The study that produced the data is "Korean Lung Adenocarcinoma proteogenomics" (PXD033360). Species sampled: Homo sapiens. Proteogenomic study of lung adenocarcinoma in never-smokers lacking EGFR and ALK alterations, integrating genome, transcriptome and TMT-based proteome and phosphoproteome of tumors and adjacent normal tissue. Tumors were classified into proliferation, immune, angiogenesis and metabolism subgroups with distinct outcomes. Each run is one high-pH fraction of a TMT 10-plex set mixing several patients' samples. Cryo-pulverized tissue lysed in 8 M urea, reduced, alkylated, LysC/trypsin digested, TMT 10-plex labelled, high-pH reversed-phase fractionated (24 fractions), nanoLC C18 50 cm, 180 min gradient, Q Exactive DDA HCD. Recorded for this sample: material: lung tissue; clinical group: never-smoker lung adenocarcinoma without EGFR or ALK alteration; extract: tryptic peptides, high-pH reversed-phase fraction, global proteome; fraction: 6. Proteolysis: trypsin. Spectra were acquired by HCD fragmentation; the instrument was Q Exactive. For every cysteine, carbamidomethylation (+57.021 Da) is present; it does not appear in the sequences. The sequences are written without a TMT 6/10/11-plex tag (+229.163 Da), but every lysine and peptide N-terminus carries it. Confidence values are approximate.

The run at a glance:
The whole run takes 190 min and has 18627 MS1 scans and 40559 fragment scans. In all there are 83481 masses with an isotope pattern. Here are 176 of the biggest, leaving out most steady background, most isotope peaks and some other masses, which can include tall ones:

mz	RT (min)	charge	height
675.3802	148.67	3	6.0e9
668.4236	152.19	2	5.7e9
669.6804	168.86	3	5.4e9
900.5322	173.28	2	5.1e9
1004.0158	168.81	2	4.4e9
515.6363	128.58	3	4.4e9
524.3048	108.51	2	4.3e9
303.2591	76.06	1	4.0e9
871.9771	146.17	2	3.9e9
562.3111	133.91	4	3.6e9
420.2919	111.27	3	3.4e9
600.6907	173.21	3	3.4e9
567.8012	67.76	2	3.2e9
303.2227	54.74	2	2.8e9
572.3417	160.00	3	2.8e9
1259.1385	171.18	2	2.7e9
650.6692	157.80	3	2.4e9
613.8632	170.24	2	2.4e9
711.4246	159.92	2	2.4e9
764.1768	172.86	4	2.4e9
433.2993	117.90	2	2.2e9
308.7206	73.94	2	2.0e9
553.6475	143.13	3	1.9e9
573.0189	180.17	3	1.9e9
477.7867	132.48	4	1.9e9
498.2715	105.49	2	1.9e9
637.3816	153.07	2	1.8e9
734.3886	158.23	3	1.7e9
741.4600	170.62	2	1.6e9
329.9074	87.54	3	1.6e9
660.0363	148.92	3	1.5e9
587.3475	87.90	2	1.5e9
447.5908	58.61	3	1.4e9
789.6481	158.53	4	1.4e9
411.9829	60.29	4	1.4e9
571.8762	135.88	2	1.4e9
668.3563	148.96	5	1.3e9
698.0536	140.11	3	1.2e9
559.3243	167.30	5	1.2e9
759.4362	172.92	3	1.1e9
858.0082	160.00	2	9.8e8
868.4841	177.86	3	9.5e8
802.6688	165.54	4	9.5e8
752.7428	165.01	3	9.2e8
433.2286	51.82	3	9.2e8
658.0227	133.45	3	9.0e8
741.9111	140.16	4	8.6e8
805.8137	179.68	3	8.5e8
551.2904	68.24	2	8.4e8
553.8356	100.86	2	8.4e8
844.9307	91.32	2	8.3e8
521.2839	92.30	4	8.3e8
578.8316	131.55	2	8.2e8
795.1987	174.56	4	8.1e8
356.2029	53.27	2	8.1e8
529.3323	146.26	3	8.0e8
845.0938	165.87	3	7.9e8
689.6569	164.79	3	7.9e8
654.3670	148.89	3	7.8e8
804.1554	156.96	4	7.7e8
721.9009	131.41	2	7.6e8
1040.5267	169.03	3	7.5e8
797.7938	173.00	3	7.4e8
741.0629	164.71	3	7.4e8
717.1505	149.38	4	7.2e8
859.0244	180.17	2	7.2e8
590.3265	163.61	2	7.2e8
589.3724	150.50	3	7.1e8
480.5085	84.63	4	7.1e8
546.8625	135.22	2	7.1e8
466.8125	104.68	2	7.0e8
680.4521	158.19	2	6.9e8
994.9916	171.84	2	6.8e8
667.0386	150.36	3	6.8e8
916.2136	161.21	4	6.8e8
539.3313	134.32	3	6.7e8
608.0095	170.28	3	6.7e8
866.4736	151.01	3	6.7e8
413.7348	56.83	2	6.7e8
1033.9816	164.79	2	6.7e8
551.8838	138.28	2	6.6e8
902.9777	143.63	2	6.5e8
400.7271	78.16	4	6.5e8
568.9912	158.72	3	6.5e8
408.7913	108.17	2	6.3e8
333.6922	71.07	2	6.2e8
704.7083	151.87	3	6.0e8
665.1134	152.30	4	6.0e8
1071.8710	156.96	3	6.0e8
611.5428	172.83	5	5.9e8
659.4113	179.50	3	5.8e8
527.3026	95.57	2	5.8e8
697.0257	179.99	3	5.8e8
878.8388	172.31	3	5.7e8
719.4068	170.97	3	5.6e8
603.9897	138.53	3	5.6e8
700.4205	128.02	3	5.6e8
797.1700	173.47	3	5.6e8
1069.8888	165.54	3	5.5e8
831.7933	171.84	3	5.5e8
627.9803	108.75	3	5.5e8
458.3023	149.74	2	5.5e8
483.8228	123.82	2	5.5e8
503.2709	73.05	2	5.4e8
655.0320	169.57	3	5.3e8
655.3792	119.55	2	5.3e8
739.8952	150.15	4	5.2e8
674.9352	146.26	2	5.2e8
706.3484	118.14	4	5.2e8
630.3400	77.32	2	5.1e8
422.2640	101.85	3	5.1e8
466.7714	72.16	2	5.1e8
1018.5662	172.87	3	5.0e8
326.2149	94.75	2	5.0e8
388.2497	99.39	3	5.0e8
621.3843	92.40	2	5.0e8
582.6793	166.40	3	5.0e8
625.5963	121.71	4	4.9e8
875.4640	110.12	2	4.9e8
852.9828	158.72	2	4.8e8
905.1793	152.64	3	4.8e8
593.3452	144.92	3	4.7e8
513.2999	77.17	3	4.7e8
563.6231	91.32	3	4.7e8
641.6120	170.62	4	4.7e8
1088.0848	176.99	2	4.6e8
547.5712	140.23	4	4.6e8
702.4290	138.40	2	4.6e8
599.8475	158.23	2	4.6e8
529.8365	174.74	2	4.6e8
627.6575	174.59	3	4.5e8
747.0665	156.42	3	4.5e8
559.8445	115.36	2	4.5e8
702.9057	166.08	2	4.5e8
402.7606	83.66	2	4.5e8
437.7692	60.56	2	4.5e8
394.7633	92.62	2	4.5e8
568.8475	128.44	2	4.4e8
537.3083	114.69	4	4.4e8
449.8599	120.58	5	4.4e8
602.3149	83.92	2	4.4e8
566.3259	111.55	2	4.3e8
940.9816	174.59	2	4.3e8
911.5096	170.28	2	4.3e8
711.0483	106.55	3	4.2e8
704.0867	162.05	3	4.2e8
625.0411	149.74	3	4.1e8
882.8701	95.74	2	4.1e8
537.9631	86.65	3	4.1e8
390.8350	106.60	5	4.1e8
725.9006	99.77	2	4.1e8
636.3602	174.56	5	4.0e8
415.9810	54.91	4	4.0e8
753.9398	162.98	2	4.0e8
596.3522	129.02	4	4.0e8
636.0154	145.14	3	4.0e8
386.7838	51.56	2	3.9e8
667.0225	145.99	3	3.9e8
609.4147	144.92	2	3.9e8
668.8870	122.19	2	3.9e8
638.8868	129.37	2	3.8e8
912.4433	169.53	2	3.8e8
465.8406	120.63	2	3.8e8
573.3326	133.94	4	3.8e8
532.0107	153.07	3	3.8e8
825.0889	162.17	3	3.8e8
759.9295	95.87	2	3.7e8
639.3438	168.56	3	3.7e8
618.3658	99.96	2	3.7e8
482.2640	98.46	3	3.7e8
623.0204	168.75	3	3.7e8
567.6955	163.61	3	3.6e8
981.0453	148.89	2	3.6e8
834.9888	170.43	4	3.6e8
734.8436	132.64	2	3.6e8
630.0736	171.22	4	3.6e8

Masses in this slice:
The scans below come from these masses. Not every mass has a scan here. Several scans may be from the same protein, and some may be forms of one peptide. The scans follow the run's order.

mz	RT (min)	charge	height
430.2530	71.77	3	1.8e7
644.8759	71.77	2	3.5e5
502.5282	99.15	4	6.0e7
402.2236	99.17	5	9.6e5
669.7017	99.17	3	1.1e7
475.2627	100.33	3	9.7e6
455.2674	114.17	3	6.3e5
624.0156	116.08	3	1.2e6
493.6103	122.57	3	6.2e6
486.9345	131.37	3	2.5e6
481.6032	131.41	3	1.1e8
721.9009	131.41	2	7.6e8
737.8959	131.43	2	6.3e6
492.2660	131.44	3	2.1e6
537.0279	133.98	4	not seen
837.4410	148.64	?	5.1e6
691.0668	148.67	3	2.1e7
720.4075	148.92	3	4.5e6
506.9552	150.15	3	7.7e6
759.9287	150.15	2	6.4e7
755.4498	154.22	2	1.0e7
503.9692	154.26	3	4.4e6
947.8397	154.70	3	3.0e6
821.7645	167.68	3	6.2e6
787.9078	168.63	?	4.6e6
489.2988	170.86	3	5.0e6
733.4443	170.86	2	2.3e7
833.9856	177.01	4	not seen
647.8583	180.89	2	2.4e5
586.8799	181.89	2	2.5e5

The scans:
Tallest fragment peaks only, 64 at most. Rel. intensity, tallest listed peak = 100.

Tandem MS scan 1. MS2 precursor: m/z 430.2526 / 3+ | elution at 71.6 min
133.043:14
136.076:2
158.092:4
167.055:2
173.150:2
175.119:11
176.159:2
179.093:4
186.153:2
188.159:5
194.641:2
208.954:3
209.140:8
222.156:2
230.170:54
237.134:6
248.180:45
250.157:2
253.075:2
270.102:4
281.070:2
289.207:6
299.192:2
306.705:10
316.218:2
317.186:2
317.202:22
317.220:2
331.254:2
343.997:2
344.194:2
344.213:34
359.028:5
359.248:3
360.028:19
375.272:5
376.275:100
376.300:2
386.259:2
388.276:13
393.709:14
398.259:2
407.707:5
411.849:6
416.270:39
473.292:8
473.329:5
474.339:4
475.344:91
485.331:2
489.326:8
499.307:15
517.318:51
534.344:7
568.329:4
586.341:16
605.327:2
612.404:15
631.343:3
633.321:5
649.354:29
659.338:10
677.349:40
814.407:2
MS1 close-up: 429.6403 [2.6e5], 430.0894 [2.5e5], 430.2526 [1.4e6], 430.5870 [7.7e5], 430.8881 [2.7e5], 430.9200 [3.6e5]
Hits:
  SVTCHVK	very high, 99%
From: Immunoglobulin heavy constant alpha 1 (IGHA1, P01876) (or a close relative)
Peaks accounted for:
133.04	imm(C(cam))
209.14	int(HV-CO)
230.17	whole tag
237.13	int(HV)
289.21	a1
306.71	y3²⁺
317.20	b1
359.25	y1-NH3
376.28	y1
388.28	a2
398.26	b2-H2O
407.71	b5²⁺
416.27	b2
475.34	y2
489.33	a3
499.31	b3-H2O
517.32	b3
612.40	y3
649.35	a4
659.34	b4-H2O
677.35	b4
814.41	b5

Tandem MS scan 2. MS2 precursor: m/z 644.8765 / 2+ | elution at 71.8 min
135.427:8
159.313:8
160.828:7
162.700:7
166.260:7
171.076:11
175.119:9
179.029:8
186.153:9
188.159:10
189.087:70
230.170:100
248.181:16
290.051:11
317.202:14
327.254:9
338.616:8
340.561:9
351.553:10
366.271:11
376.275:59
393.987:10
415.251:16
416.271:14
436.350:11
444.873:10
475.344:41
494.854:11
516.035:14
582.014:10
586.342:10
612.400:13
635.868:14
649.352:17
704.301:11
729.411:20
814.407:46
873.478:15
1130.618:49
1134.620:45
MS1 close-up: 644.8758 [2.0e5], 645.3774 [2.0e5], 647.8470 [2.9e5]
The same neutral mass as scan 1, in a different charge state and at about the same time. Recurring here: scan 1's b1, b2, b5, y1, y2 and y3.
Hits:
  SVTCHVK	high, 95%
From: Immunoglobulin heavy constant alpha 1 (IGHA1, P01876) (or a close relative)
Peaks accounted for:
230.17	whole tag
317.20	b1
376.28	y1
416.27	b2
475.34	y2
612.40	y3
635.87	prec-H2O²⁺
814.41	b5
873.48	y5

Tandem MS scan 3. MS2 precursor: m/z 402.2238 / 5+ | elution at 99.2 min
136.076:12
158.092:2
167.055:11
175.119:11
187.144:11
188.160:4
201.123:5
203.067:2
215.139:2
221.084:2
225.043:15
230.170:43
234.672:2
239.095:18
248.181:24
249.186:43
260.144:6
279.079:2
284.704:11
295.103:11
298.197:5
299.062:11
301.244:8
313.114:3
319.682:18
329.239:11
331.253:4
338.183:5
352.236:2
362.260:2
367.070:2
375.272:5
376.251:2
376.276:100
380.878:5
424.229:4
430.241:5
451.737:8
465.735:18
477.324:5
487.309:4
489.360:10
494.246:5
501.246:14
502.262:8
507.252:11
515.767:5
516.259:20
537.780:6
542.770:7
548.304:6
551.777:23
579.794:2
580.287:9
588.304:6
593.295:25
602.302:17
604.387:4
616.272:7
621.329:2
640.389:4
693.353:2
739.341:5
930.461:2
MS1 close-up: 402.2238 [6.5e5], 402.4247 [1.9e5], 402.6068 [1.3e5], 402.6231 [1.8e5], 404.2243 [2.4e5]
Hits:
  HRDYETATLSDIK	very high, 99%
From: Alpha-actinin-4 (ACTN4, O43707)
Peaks accounted for:
136.08	imm(Y)
187.14	int(TL-CO)
201.12	int(LS)
203.07	int(SD)
215.14	int(TL)
230.17	whole tag
319.68	b3²⁺
376.28	y1
465.74	b5²⁺
489.36	y2
507.25	b6-H2O²⁺
516.26	b6²⁺
542.77	b7-H2O²⁺
551.78	b7²⁺
593.30	b8-H2O²⁺
602.30	b8²⁺
604.39	y3
621.33	b3-NH3
693.35	b10-H2O²⁺
930.46	b5

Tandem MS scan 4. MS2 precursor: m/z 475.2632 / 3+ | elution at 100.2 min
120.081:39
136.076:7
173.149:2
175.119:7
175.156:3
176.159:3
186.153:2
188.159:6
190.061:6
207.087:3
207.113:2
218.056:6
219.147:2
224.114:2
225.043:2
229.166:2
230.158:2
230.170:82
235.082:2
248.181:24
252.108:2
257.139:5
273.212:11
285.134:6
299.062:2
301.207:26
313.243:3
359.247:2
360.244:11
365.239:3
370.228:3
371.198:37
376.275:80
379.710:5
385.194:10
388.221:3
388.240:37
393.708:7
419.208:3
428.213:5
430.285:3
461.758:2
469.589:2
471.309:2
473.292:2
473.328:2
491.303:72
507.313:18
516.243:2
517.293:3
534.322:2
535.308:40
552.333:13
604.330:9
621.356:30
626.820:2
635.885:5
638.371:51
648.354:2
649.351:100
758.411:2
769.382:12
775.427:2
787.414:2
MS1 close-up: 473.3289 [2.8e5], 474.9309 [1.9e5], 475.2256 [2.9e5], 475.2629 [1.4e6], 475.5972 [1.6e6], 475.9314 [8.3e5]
Hits:
  ASFNHFDK	very high, 99%
From: Alpha-actinin-4 (ACTN4, O43707)
Peaks accounted for:
120.08	imm(F)
224.11	int(NH-CO)
230.17	whole tag
252.11	int(NH)
257.14	int(HF-CO)
273.21	a1
285.13	int(HF)
301.21	b1
359.25	y1-NH3
360.24	a2
370.23	b2-H2O
376.28	y1
379.71	y4-NH3²⁺
385.19	b5-NH3²⁺
388.22	y4²⁺
388.24	b2
393.71	b5²⁺
469.59	prec-NH3³⁺
473.29	y2-H2O
491.30	y2
507.31	a3
516.24	b7-NH3²⁺
517.29	b3-H2O
535.31	b3
621.36	a4
638.37	y3
649.35	b4
769.38	b5-NH3
775.43	y4

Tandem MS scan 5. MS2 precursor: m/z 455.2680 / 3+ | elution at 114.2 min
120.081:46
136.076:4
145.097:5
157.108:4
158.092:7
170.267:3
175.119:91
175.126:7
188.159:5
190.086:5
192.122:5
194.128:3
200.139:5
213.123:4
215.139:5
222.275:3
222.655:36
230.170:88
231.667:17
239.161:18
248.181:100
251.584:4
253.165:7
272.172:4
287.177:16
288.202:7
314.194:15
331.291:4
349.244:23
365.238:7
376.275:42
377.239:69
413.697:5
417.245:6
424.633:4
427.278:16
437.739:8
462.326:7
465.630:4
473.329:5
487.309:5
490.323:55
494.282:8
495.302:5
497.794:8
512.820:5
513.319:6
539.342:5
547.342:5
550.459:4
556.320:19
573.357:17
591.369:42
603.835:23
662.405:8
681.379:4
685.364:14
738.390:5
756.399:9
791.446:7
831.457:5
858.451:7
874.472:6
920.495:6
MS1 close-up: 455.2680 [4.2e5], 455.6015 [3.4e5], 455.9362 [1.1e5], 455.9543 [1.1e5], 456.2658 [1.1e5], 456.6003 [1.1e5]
Hits:
  FITAEELRR	very high, 99%
From: Alpha-actinin-4 (ACTN4, O43707)
Peaks accounted for:
120.08	imm(F)
157.11	y1-H2O
158.09	y1-NH3
175.12	y1
215.14	int(IT)
222.66	y3²⁺
230.17	whole tag
287.18	y4²⁺
314.19	y2-NH3
349.24	a1
377.24	b1
427.28	y3-NH3
437.74	y7²⁺
462.33	a2
490.32	b2
494.28	y8²⁺
556.32	y4-NH3
591.37	b3
662.41	b4
685.36	y5-NH3
756.40	y6-NH3
791.45	b5
874.47	y7
920.50	b6

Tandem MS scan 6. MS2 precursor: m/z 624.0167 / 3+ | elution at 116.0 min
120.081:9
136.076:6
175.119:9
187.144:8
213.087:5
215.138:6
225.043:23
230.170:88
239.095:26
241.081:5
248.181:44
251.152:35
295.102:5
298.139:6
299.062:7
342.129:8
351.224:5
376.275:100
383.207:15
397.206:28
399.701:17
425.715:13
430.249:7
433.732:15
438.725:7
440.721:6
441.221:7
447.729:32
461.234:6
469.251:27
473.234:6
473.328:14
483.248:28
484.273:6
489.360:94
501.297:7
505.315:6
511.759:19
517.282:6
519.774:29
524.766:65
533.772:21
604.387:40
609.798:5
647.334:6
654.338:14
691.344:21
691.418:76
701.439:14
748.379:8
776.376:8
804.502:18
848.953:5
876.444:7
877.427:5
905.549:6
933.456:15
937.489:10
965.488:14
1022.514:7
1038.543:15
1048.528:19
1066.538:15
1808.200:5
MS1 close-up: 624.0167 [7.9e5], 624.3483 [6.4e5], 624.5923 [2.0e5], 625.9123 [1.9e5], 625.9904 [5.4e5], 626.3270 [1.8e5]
Against scan 3, the neutral mass is about 137.05 Da lighter. Shared peaks include that scan's y1, y2 and y3. Moved by the same mass, divided by the ion's charge: that scan's b3²⁺ to 251.15 (b2²⁺ here), b5²⁺ to 397.21 (b4²⁺ here), b6²⁺ to 447.73 (b5²⁺ here), b7²⁺ to 483.25 (b6²⁺ here), b8²⁺ to 533.77 (b7²⁺ here).
Hits:
  RDYETATLSDIK	very high, 99%
From: Alpha-actinin-4 (ACTN4, O43707)
Peaks accounted for:
136.08	imm(Y)
187.14	int(TL-CO)
215.14	int(TL)
230.17	whole tag
251.15	b2²⁺
376.28	y1
397.21	b4²⁺
438.73	b5-H2O²⁺
447.73	b5²⁺
483.25	b6²⁺
484.27	b2-NH3
489.36	y2
501.30	b2
524.77	b7-H2O²⁺
533.77	b7²⁺
604.39	y3
647.33	b3-NH3
691.34	b10²⁺
691.42	y4
776.38	b4-NH3
804.50	y5
876.44	b5-H2O
877.43	b5-NH3
905.55	y6
937.49	a6
965.49	b6
1038.54	a7
1048.53	b7-H2O
1066.54	b7

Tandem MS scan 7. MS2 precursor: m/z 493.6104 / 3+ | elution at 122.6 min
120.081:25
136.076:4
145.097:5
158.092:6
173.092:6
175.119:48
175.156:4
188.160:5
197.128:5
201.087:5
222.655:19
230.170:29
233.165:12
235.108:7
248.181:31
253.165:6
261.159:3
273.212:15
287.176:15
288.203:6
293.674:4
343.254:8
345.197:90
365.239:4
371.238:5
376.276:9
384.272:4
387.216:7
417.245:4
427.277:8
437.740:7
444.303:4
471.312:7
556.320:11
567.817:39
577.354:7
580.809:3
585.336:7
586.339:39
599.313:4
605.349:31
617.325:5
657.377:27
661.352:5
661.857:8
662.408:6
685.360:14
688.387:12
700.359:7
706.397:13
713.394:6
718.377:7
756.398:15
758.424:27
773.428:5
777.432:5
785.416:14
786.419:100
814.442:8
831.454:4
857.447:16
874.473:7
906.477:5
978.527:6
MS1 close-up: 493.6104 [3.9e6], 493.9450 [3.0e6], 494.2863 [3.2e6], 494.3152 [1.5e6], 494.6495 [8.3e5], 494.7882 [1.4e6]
Compared with scan 5, the neutral mass is about 115.03 Da heavier. Shared peaks include that scan's y1, y3²⁺, y4²⁺, y7 and y7²⁺. Moved by the same mass: scan 5's b2 to 605.35 (b3 here), b3 to 706.40 (b4 here), b4 to 777.43 (b5 here), b5 to 906.48 (b6 here).
Hits:
  N(deam)FITAEELRR	very high, 99%
From: Alpha-actinin-4 (ACTN4, O43707)
Peaks accounted for:
120.08	imm(F)
145.10	int(TA-CO)
158.09	y1-NH3
173.09	int(TA)
175.12	y1
201.09	int(AE)
222.66	y3²⁺
230.17	whole tag
233.17	int(FI-CO)
261.16	int(FI)
287.18	y4²⁺
345.20	b1
387.22	y6²⁺
427.28	y3-NH3
437.74	y7²⁺
444.30	y3
556.32	y4-NH3
567.82	y9²⁺
577.35	a3
605.35	b3
685.36	y5-NH3
688.39	b4-H2O
706.40	b4
756.40	y6-NH3
773.43	y6
777.43	b5
857.45	y7-NH3
874.47	y7
906.48	b6

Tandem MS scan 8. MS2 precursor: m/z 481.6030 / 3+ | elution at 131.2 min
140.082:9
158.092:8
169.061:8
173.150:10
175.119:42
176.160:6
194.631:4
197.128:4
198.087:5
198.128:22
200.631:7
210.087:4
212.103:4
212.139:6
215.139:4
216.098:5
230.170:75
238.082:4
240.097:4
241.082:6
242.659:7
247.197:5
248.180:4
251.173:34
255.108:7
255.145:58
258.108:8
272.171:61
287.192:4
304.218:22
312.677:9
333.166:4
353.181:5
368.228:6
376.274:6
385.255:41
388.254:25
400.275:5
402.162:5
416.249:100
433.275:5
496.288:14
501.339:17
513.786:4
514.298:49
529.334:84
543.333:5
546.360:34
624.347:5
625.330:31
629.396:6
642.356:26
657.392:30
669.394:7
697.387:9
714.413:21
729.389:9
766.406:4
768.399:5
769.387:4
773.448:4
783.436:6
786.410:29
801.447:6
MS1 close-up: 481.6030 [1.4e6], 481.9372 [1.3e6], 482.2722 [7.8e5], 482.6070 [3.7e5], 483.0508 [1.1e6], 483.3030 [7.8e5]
Hits:
  WLQGSQELPR	very high, 99%
From: Immunoglobulin heavy constant alpha 1 (IGHA1, P01876) (or a close relative)
Peaks accounted for:
158.09	y1-NH3
175.12	y1
198.09	int(SQ-H2O)
216.10	int(SQ)
230.17	whole tag
240.10	int(QE-H2O)
255.15	y2-NH3
258.11	int(QE)
272.17	y2
312.68	y5-H2O²⁺
368.23	y3-NH3
385.26	y3
388.25	a1
402.16	int(GSQE)
416.25	b1
496.29	y4-H2O
501.34	a2
514.30	y4
529.33	b2
624.35	y5-H2O
625.33	y5-NH3
629.40	a3
642.36	y5
657.39	b3
697.39	b4-NH3
714.41	b4
729.39	y6
768.40	y7-H2O
769.39	y7-NH3
773.45	a5
783.44	b5-H2O
786.41	y7
801.45	b5

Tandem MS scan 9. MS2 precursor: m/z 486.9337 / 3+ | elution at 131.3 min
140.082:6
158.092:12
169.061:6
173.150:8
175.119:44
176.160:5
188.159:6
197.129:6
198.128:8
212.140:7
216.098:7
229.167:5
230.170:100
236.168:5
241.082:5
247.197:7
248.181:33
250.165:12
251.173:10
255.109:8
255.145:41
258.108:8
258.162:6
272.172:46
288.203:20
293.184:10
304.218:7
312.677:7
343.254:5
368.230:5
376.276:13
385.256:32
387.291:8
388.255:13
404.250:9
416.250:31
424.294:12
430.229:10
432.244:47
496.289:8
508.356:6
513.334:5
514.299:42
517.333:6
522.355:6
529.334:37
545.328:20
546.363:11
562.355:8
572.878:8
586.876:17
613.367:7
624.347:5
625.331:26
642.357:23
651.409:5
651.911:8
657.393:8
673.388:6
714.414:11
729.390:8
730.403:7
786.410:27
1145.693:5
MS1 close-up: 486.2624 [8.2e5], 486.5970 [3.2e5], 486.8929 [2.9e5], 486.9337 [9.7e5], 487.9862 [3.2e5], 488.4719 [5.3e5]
Against scan 8, this peptide measures about 15.99 Da heavier. Shared peaks include that scan's y1, y2, y3, y4, y5, y6 and y7. Shifted by that mass: scan 8's b1 to 432.24, b2 to 545.33, b3 to 673.39, b4 to 730.40.
Hits:
  W(ox)LQGSQELPR	moderate, 70%
From: Immunoglobulin heavy constant alpha 1 (IGHA1, P01876) (or a close relative), if the peptide is right
Peaks accounted for:
158.09	y1-NH3
175.12	y1
216.10	int(SQ)
230.17	whole tag
255.15	y2-NH3
258.11	int(QE)
272.17	y2
312.68	y5-H2O²⁺
368.23	y3-NH3
385.26	y3
404.25	a1
432.24	b1
496.29	y4-H2O
514.30	y4
517.33	a2
545.33	b2
624.35	y5-H2O
625.33	y5-NH3
642.36	y5
673.39	b3
729.39	y6
730.40	b4
786.41	y7

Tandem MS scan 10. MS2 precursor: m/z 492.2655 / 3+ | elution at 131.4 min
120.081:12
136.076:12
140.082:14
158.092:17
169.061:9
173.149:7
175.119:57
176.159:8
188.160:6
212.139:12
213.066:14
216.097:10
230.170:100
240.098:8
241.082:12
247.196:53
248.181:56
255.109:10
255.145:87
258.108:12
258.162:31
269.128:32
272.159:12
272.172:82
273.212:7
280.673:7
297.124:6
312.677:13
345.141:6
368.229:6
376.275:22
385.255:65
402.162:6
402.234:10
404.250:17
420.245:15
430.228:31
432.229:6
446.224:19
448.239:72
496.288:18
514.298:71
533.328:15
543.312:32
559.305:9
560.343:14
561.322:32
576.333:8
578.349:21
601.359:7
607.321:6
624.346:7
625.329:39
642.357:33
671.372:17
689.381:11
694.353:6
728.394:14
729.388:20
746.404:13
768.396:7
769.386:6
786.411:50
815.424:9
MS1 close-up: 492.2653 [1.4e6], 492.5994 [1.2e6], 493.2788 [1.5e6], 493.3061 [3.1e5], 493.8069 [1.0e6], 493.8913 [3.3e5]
Against scan 8, the neutral mass is about 31.99 Da heavier. Shared peaks include that scan's y1, y2, y3, y4, y5, y6 and y7. Moved by the same mass: scan 8's b1 to 448.24, b2 to 561.32, b3 to 689.38, b4 to 746.40.
Hits:
  W(diox)LQGSQELPR	high, 90%
From: Immunoglobulin heavy constant alpha 1 (IGHA1, P01876) (or a close relative)
Peaks accounted for:
158.09	y1-NH3
175.12	y1
216.10	int(SQ)
230.17	whole tag
240.10	int(QE-H2O)
255.15	y2-NH3
258.11	int(QE)
272.17	y2
312.68	y5-H2O²⁺
345.14	int(SQE)
368.23	y3-NH3
385.26	y3
402.16	int(GSQE)
420.25	a1
448.24	b1
496.29	y4-H2O
514.30	y4
533.33	a2
543.31	b2-H2O
561.32	b2
624.35	y5-H2O
625.33	y5-NH3
642.36	y5
671.37	b3-H2O
689.38	b3
728.39	b4-H2O
729.39	y6
746.40	b4
768.40	y7-H2O
769.39	y7-NH3
786.41	y7
815.42	b5-H2O

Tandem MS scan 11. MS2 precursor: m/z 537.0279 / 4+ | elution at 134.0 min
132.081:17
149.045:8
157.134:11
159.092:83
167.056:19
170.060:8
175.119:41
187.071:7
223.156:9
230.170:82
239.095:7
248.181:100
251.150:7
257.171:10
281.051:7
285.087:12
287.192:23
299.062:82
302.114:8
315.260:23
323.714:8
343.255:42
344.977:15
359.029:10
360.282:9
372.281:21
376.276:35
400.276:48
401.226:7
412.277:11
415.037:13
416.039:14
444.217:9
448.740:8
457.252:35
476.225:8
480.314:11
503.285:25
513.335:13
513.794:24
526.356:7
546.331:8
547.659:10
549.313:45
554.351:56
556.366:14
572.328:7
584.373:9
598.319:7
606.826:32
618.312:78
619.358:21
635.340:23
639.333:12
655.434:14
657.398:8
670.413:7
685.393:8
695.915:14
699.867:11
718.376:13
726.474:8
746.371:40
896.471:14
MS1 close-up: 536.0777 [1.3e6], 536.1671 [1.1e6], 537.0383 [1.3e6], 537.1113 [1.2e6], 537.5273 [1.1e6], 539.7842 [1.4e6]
Hits:
  ICDQWDALGSLTHSRR isolated at M+1	very high, 99%
From: Alpha-actinin-4 (ACTN4, O43707)
Peaks accounted for:
159.09	imm(W)
175.12	y1
230.17	whole tag
315.26	a1
343.26	b1
401.23	y3-NH3
448.74	y8-NH3²⁺
457.25	y8²⁺
503.29	b2
513.79	y9²⁺
549.31	y10²⁺
598.32	y11-NH3²⁺
606.83	y11²⁺
618.31	b3
639.33	y5-NH3
699.87	y12²⁺
718.38	a4
746.37	b4
896.47	y8-NH3

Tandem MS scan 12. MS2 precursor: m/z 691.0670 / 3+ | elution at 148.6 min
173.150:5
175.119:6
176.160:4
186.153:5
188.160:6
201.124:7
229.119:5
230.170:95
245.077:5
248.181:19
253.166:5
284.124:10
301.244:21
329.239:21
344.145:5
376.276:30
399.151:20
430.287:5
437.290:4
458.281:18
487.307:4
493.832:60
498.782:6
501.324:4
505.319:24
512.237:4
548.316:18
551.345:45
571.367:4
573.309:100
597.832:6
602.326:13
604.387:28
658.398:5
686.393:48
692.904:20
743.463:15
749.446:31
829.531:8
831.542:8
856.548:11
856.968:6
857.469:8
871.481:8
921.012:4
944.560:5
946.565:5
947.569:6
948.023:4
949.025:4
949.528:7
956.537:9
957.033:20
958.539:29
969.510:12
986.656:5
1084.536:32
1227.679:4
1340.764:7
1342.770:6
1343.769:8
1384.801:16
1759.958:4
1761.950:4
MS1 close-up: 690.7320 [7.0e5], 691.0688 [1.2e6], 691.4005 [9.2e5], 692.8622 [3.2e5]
Hits:
  VEDLPADDILRVEK isolated at M+1	very high, 99%
From: Dysferlin (DYSF, O75923)
Peaks accounted for:
201.12	int(DL-CO)
229.12	int(DL)
230.17	whole tag
245.08	int(ED)
253.17	y2²⁺
284.12	int(PAD)
301.24	a1
329.24	b1
344.15	int(DDI)
376.28	y1
399.15	int(PADD)
430.29	a2
437.29	y5²⁺
458.28	b2
487.31	y2-H2O
493.83	y6²⁺
505.32	y2
512.24	int(PADDI)
551.35	y7²⁺
573.31	b3
604.39	y3
658.40	a4
686.39	b4
692.90	y10²⁺
743.46	y4-NH3
749.45	y11²⁺
856.55	y5-NH3
871.48	y13²⁺
969.51	b7
986.66	y6
1084.54	b8
1384.80	y10

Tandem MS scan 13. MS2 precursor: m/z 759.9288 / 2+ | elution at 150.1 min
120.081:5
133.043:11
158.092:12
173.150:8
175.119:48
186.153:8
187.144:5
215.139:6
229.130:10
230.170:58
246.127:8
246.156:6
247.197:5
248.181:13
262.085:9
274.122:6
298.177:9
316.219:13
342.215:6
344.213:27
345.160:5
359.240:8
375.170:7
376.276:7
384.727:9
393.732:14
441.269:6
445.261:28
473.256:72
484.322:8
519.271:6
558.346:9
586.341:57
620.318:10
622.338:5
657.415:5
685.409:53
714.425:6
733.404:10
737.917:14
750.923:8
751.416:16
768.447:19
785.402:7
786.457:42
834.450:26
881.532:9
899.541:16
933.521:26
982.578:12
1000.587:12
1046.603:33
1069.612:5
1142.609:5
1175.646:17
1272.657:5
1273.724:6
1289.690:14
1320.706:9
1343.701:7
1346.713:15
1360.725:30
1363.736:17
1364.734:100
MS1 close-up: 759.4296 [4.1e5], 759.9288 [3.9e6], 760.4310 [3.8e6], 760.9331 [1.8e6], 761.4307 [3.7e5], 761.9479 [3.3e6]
Hits:
  NELVTLTCLAR	very high, 99%
From: Immunoglobulin heavy constant alpha 1 (IGHA1, P01876) (or a close relative)
Peaks accounted for:
133.04	imm(C(cam))
158.09	y1-NH3
175.12	y1
187.14	int(TL-CO)
215.14	int(TL)
229.13	y2-NH3
230.17	whole tag
246.13	int(CL-CO)
246.16	y2
262.09	int(TC)
274.12	int(CL)
316.22	a1
342.22	y3-NH3
344.21	b1
345.16	int(CLA)
359.24	y3
375.17	int(LTC)
445.26	a2
473.26	b2
519.27	y4
558.35	a3
586.34	b3
620.32	y5
657.42	a4
685.41	b4
733.40	y6
750.92	prec-H2O²⁺
751.42	prec-NH3²⁺
768.45	b5-H2O
786.46	b5
834.45	y7
881.53	b6-H2O
899.54	b6
933.52	y8
982.58	b7-H2O
1000.59	b7
1046.60	y9
1142.61	b8-H2O
1175.65	y10

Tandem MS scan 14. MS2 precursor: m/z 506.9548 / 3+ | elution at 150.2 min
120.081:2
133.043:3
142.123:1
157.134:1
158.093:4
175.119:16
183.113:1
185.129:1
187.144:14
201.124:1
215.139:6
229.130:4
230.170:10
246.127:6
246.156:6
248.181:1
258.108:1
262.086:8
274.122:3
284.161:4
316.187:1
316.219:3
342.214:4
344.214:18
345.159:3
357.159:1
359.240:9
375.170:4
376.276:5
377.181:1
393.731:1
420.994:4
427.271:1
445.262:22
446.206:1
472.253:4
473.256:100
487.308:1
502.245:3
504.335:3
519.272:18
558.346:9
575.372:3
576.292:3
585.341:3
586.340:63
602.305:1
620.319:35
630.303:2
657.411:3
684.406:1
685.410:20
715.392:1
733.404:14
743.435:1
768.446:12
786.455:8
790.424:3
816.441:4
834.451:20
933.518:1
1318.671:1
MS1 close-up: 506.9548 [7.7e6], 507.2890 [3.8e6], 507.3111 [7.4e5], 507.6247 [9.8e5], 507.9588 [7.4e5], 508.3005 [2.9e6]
Same neutral mass as scan 13, at another charge and at about the same time. The peaks in common include scan 13's y1, y2, y3, y4, y5, y6, y7 and y8.
Hits:
  NELVTLTCLAR	very high, 99%
From: Immunoglobulin heavy constant alpha 1 (IGHA1, P01876) (or a close relative)
Peaks accounted for:
133.04	imm(C(cam))
157.13	int(LA-CO)
158.09	y1-NH3
175.12	y1
183.11	int(VT-H2O)
185.13	int(LA)
187.14	int(TL-CO)
201.12	int(VT)
215.14	int(TL)
229.13	y2-NH3
230.17	whole tag
246.13	int(CL-CO)
246.16	y2
262.09	int(TC)
274.12	int(CL)
316.19	int(TLT)
316.22	a1
342.21	y3-NH3
344.21	b1
345.16	int(CLA)
357.16	int(LTC-H2O)
359.24	y3
375.17	int(LTC)
445.26	a2
446.21	int(TCLA)
473.26	b2
502.25	y4-NH3
519.27	y4
558.35	a3
586.34	b3
602.31	y5-H2O
620.32	y5
657.41	a4
685.41	b4
715.39	y6-H2O
733.40	y6
768.45	b5-H2O
786.46	b5
816.44	y7-H2O
834.45	y7
933.52	y8

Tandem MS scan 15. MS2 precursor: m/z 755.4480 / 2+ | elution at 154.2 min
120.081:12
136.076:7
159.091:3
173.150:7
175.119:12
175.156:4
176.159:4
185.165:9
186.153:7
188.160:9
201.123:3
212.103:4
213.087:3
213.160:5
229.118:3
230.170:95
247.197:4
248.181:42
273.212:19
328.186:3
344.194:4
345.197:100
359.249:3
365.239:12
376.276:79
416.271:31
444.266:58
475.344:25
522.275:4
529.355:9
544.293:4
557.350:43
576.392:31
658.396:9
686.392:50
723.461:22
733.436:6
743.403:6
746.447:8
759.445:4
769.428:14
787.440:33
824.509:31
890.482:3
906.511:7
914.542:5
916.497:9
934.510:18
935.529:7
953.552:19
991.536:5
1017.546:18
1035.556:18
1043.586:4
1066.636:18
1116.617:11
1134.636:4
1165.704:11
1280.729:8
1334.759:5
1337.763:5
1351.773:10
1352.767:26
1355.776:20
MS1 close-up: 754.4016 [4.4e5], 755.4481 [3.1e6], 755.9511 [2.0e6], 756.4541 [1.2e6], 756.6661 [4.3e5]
Hits:
  DVLETFTVK	very high, 99%
From: CD9 antigen (CD9, P21926)
Peaks accounted for:
120.08	imm(F)
185.17	int(VL-CO)
201.12	int(TV)
213.16	int(VL)
230.17	whole tag
345.20	b1
359.25	y1-NH3
376.28	y1
416.27	a2
444.27	b2
475.34	y2
529.36	a3
557.35	b3
576.39	y3
658.40	a4
686.39	b4
723.46	y4
746.45	prec-H2O²⁺
759.45	a5
769.43	b5-H2O
787.44	b5
824.51	y5
906.51	a6
916.50	b6-H2O
934.51	b6
953.55	y6
1017.55	b7-H2O
1035.56	b7
1066.64	y7
1116.62	b8-H2O
1165.70	y8

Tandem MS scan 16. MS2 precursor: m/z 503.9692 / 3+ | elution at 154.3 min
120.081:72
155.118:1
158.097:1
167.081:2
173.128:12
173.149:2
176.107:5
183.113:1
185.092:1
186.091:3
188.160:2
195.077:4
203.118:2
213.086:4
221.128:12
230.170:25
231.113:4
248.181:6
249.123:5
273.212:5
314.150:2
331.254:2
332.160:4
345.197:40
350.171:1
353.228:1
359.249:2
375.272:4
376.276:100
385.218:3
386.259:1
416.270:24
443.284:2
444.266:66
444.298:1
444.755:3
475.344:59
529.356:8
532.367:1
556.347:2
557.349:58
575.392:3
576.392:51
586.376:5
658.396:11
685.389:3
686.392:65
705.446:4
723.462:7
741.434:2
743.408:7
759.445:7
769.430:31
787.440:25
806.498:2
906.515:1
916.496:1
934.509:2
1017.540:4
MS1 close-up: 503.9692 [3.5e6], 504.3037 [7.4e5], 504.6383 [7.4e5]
The same neutral mass as scan 15, at another charge and at about the same time. Shared peaks include scan 15's b3, b4, b5, b6, y1, y2, y3 and y4.
Hits:
  DVLETFTVK	very high, 99%
From: CD9 antigen (CD9, P21926)
Peaks accounted for:
120.08	imm(F)
221.13	int(TF-CO)
230.17	whole tag
231.11	int(TF-H2O)
249.12	int(TF)
332.16	int(TFT-H2O)
345.20	b1
350.17	int(TFT)
353.23	y4-H2O²⁺
359.25	y1-NH3
376.28	y1
416.27	a2
444.27	b2
475.34	y2
529.36	a3
557.35	b3
576.39	y3
658.40	a4
686.39	b4
705.45	y4-H2O
723.46	y4
759.45	a5
769.43	b5-H2O
787.44	b5
806.50	y5-H2O
906.52	a6
916.50	b6-H2O
934.51	b6
1017.54	b7-H2O

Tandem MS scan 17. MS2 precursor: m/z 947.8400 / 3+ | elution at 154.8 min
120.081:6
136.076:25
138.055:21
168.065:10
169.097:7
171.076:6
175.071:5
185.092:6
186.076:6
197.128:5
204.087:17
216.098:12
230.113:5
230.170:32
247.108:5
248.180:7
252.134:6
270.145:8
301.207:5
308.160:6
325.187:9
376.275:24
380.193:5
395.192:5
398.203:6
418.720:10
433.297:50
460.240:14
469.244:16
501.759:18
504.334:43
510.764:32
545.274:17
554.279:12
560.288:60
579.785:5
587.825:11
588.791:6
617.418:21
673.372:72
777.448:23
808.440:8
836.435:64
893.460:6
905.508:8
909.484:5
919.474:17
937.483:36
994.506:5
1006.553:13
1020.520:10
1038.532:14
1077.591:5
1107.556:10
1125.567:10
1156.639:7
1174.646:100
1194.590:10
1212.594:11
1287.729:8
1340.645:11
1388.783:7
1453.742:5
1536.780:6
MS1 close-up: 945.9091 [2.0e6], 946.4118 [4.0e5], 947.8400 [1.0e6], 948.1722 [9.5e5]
Hits:
  ASGDLYTTSSQLTLPATQCLAGK	very high, 99%
From: Immunoglobulin heavy constant alpha 1 (IGHA1, P01876)
Peaks accounted for:
136.08	imm(Y)
169.10	int(PA)
175.07	int(SS)
216.10	int(SQ)
230.11	int(TQ)
230.17	whole tag
252.13	int(PAT-H2O)
270.15	int(PAT)
301.21	b1
376.28	y1
398.20	int(PATQ)
433.30	y2
504.33	y3
560.29	b4
587.83	y9²⁺
617.42	y4
673.37	b5
777.45	y5
808.44	a6
836.44	b6
905.51	y6
909.48	a7
919.47	b7-H2O
937.48	b7
1006.55	y7
1020.52	b8-H2O
1038.53	b8
1077.59	y8
1107.56	b9-H2O
1125.57	b9
1156.64	y9-H2O
1174.65	y9
1194.59	b10-H2O
1212.59	b10
1287.73	y10
1340.65	b11
1388.78	y11
1453.74	b12
1536.78	b13-H2O

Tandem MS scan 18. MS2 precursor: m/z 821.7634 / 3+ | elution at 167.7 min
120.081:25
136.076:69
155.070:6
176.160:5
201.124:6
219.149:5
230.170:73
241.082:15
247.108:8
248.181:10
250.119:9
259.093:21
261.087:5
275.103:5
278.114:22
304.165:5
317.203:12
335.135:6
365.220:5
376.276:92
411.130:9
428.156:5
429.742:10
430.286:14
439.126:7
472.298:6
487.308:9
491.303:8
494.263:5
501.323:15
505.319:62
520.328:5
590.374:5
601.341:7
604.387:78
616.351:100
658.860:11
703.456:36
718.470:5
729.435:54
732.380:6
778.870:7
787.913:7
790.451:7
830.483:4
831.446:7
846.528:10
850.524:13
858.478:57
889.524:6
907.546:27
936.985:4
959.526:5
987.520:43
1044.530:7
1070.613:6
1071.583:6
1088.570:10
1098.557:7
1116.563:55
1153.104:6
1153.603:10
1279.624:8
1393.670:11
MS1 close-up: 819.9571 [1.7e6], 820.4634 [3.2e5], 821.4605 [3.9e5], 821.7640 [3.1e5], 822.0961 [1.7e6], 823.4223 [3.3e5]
Hits:
  SLADIEEEYNYGFVVEK	very high, 99%
From: Multivesicular body subunit 12A (MVB12A, Q96EY5)
Peaks accounted for:
120.08	imm(F)
136.08	imm(Y)
230.17	whole tag
241.08	int(EE-H2O)
250.12	int(YN-CO)
259.09	int(EE)
278.11	int(YN)
304.17	int(GFV)
317.20	b1
335.14	int(NYG)
376.28	y1
430.29	b2
487.31	y2-H2O
501.32	b3
505.32	y2
604.39	y3
616.35	b4
703.46	y4
729.44	b5
830.48	a6
850.52	y5
858.48	b6
907.55	y6
959.53	a7
987.52	b7
1070.61	y7
1088.57	a8
1098.56	b8-H2O
1116.56	b8
1279.62	b9
1393.67	b10
Apparently also in the isolation window: LEEMVTRLDQEVAEVDK (3+, m/z 821.45): b2 472.30, y2 491.30, y3 590.37, b3 601.34, b4 732.38, y5 790.45, b5 831.45, y6 889.52

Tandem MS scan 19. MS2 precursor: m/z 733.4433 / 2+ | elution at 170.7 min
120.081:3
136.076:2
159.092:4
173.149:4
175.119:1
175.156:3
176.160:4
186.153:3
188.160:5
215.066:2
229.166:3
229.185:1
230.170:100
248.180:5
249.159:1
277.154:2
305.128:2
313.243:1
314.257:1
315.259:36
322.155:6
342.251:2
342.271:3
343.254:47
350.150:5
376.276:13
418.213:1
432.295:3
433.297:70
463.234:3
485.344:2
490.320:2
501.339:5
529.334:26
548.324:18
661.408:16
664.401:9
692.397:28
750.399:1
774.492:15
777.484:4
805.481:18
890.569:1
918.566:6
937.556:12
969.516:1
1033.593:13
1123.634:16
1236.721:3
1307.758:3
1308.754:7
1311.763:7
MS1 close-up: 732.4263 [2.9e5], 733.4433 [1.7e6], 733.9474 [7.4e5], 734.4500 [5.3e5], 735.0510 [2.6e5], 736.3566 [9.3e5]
Hits:
  IWYLLDGK	very high, 99%
From: Large ribosomal subunit protein uL13m (MRPL13, Q9BYD1)
Peaks accounted for:
136.08	imm(Y)
159.09	imm(W)
230.17	whole tag
249.16	int(YL-CO)
277.15	int(YL)
315.26	a1
322.16	int(WY-CO)
343.25	b1
350.15	int(WY)
376.28	y1
433.30	y2
463.23	int(WYL)
501.34	a2
529.33	b2
548.32	y3
661.41	y4
664.40	a3
692.40	b3
774.49	y5
777.48	a4
805.48	b4
890.57	a5
918.57	b5
937.56	y6
1033.59	b6
1123.63	y7

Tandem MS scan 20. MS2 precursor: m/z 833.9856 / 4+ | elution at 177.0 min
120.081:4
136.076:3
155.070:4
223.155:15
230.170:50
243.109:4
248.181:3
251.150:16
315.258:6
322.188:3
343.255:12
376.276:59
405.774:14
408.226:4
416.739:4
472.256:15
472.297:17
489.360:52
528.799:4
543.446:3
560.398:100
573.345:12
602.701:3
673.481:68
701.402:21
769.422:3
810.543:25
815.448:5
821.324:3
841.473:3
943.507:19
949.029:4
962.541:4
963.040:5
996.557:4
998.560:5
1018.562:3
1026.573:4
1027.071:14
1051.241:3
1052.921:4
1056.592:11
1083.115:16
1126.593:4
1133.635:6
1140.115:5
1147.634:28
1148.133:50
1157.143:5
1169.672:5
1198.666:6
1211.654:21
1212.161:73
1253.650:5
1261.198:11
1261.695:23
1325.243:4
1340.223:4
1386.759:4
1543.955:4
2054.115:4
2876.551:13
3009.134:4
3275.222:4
Hits:
  IETQNQLLGIADRLEAGLEQVHLALK isolated at M+2	very high, 98%
From: Dysferlin (DYSF, O75923)
Peaks accounted for:
223.16	int(HL-CO)
230.17	whole tag
243.11	int(QN)
251.15	int(HL)
315.26	a1
322.19	int(HLA)
343.26	b1
376.28	y1
405.77	y5²⁺
472.30	b2
489.36	y2
560.40	y3
573.35	b3
602.70	y14³⁺
673.48	y4
701.40	b4
810.54	y5
815.45	b5
841.47	b13²⁺
943.51	b6
962.54	b15²⁺
963.04	b15²⁺ 13C
1026.57	b17²⁺
1027.07	b17²⁺ 13C
1056.59	b7
1083.12	b18²⁺
1147.63	b19²⁺
1148.13	b19²⁺ 13C
1169.67	b8
1211.65	b20²⁺
1212.16	b20²⁺ 13C
1261.20	b21²⁺
1261.70	b21²⁺ 13C

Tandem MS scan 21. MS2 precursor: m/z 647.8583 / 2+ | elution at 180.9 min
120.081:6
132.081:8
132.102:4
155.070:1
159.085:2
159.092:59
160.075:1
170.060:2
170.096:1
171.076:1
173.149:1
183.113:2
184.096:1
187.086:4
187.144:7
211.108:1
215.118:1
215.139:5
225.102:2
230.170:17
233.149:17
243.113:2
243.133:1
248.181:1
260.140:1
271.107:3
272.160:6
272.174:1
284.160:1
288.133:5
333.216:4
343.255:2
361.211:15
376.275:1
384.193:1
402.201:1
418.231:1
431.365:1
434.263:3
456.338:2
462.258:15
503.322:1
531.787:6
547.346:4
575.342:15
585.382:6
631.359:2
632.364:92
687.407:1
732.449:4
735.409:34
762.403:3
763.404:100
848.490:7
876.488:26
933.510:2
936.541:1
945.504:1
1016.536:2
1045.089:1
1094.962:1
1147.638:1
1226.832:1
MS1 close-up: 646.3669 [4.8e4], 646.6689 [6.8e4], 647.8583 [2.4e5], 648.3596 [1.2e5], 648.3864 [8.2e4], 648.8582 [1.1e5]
Hits:
  MTLGMIWTI	very high, 99%
From: Alpha-actinin-4 (ACTN4, O43707) (or a close relative)
Peaks accounted for:
132.10	y1
159.09	imm(W)
215.14	y2-H2O
230.17	whole tag
233.15	y2
260.14	int(WT-CO)
272.16	int(TLG)
288.13	int(WT)
333.22	a1
361.21	b1
434.26	a2
462.26	b2
547.35	a3
575.34	b3
632.36	b4
735.41	a5
763.40	b5
848.49	a6
876.49	b6

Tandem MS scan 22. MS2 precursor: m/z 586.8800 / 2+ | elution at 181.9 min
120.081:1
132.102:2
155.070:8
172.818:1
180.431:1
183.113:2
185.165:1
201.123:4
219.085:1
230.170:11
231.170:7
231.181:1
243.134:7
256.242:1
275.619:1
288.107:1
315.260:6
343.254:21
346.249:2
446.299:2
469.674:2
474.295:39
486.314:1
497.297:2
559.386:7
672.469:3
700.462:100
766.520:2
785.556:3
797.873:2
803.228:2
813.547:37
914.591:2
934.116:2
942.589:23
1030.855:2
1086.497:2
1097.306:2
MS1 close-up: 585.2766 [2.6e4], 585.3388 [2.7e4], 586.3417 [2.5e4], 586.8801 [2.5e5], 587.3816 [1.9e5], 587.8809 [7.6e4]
Hits:
  LMLLLEVI	very high, 99%
From: Alpha-actinin-4 (ACTN4, O43707) (or a close relative)
Peaks accounted for:
132.10	y1
230.17	whole tag
231.17	y2
243.13	int(LE)
315.26	a1
343.25	b1
446.30	a2
474.30	b2
559.39	a3
672.47	a4
700.46	b4
785.56	a5
813.55	b5
914.59	a6
942.59	b6

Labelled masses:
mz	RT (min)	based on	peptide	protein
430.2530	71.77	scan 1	SVTCHVK	IGHA1 (or a close relative)
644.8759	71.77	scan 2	SVTCHVK	IGHA1 (or a close relative)
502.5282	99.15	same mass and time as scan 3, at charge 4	HRDYETATLSDIK	ACTN4
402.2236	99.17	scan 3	HRDYETATLSDIK	ACTN4
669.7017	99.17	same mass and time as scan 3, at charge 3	HRDYETATLSDIK	ACTN4
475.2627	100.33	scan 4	ASFNHFDK	ACTN4
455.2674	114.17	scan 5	FITAEELRR	ACTN4
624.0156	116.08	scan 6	RDYETATLSDIK	ACTN4
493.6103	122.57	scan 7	N(deam)FITAEELRR	ACTN4
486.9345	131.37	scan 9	W(ox)LQGSQELPR (uncertain)	IGHA1 (or a close relative), if the peptide is right
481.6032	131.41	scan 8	WLQGSQELPR	IGHA1 (or a close relative)
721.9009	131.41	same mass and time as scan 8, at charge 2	WLQGSQELPR	IGHA1 (or a close relative)
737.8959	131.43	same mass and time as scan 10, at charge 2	W(diox)LQGSQELPR	IGHA1 (or a close relative)
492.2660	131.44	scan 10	W(diox)LQGSQELPR	IGHA1 (or a close relative)
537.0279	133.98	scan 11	ICDQWDALGSLTHSRR isolated at M+1	ACTN4
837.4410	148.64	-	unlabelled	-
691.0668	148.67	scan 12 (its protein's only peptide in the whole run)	VEDLPADDILRVEK isolated at M+1	DYSF (rests on one peptide)
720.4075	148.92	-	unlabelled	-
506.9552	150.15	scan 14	NELVTLTCLAR	IGHA1 (or a close relative)
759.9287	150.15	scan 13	NELVTLTCLAR	IGHA1 (or a close relative)
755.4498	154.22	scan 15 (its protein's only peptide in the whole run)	DVLETFTVK	CD9 (rests on one peptide)
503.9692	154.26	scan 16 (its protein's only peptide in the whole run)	DVLETFTVK	CD9 (rests on one peptide)
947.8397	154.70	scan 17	ASGDLYTTSSQLTLPATQCLAGK	IGHA1
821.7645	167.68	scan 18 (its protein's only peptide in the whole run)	SLADIEEEYNYGFVVEK	MVB12A (rests on one peptide)
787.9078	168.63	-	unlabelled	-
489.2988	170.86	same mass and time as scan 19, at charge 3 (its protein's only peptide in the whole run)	IWYLLDGK	MRPL13 (rests on one peptide)
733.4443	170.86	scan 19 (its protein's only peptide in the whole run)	IWYLLDGK	MRPL13 (rests on one peptide)
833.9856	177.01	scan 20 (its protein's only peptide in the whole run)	IETQNQLLGIADRLEAGLEQVHLALK isolated at M+2	DYSF (rests on one peptide)
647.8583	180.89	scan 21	MTLGMIWTI	ACTN4 (or a close relative)
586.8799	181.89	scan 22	LMLLLEVI	ACTN4 (or a close relative)

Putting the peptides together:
- Scans 1, 2, 8, 10, 13, 14 and 17: 4 peptides of Immunoglobulin heavy constant alpha 1 (IGHA1, P01876). These scans cover residues 59-88, 243-253 and 264-273 of its 398 residues. 3 of the peptides could also come from a close relative. Scan 9 may belong here too.
- Scans 3, 4, 5, 6, 7, 11, 21 and 22: 8 peptides of Alpha-actinin-4 (ACTN4, O43707). These scans cover residues 84-91, 141-149, 438-450, 498-513, 772-779 and 860-869 of its 911 residues. 2 of the peptides could also come from a close relative.
- Scans 12 and 20: 2 peptides of Dysferlin (DYSF, O75923). These scans cover residues 572-585 and 672-697 of its 2080 residues.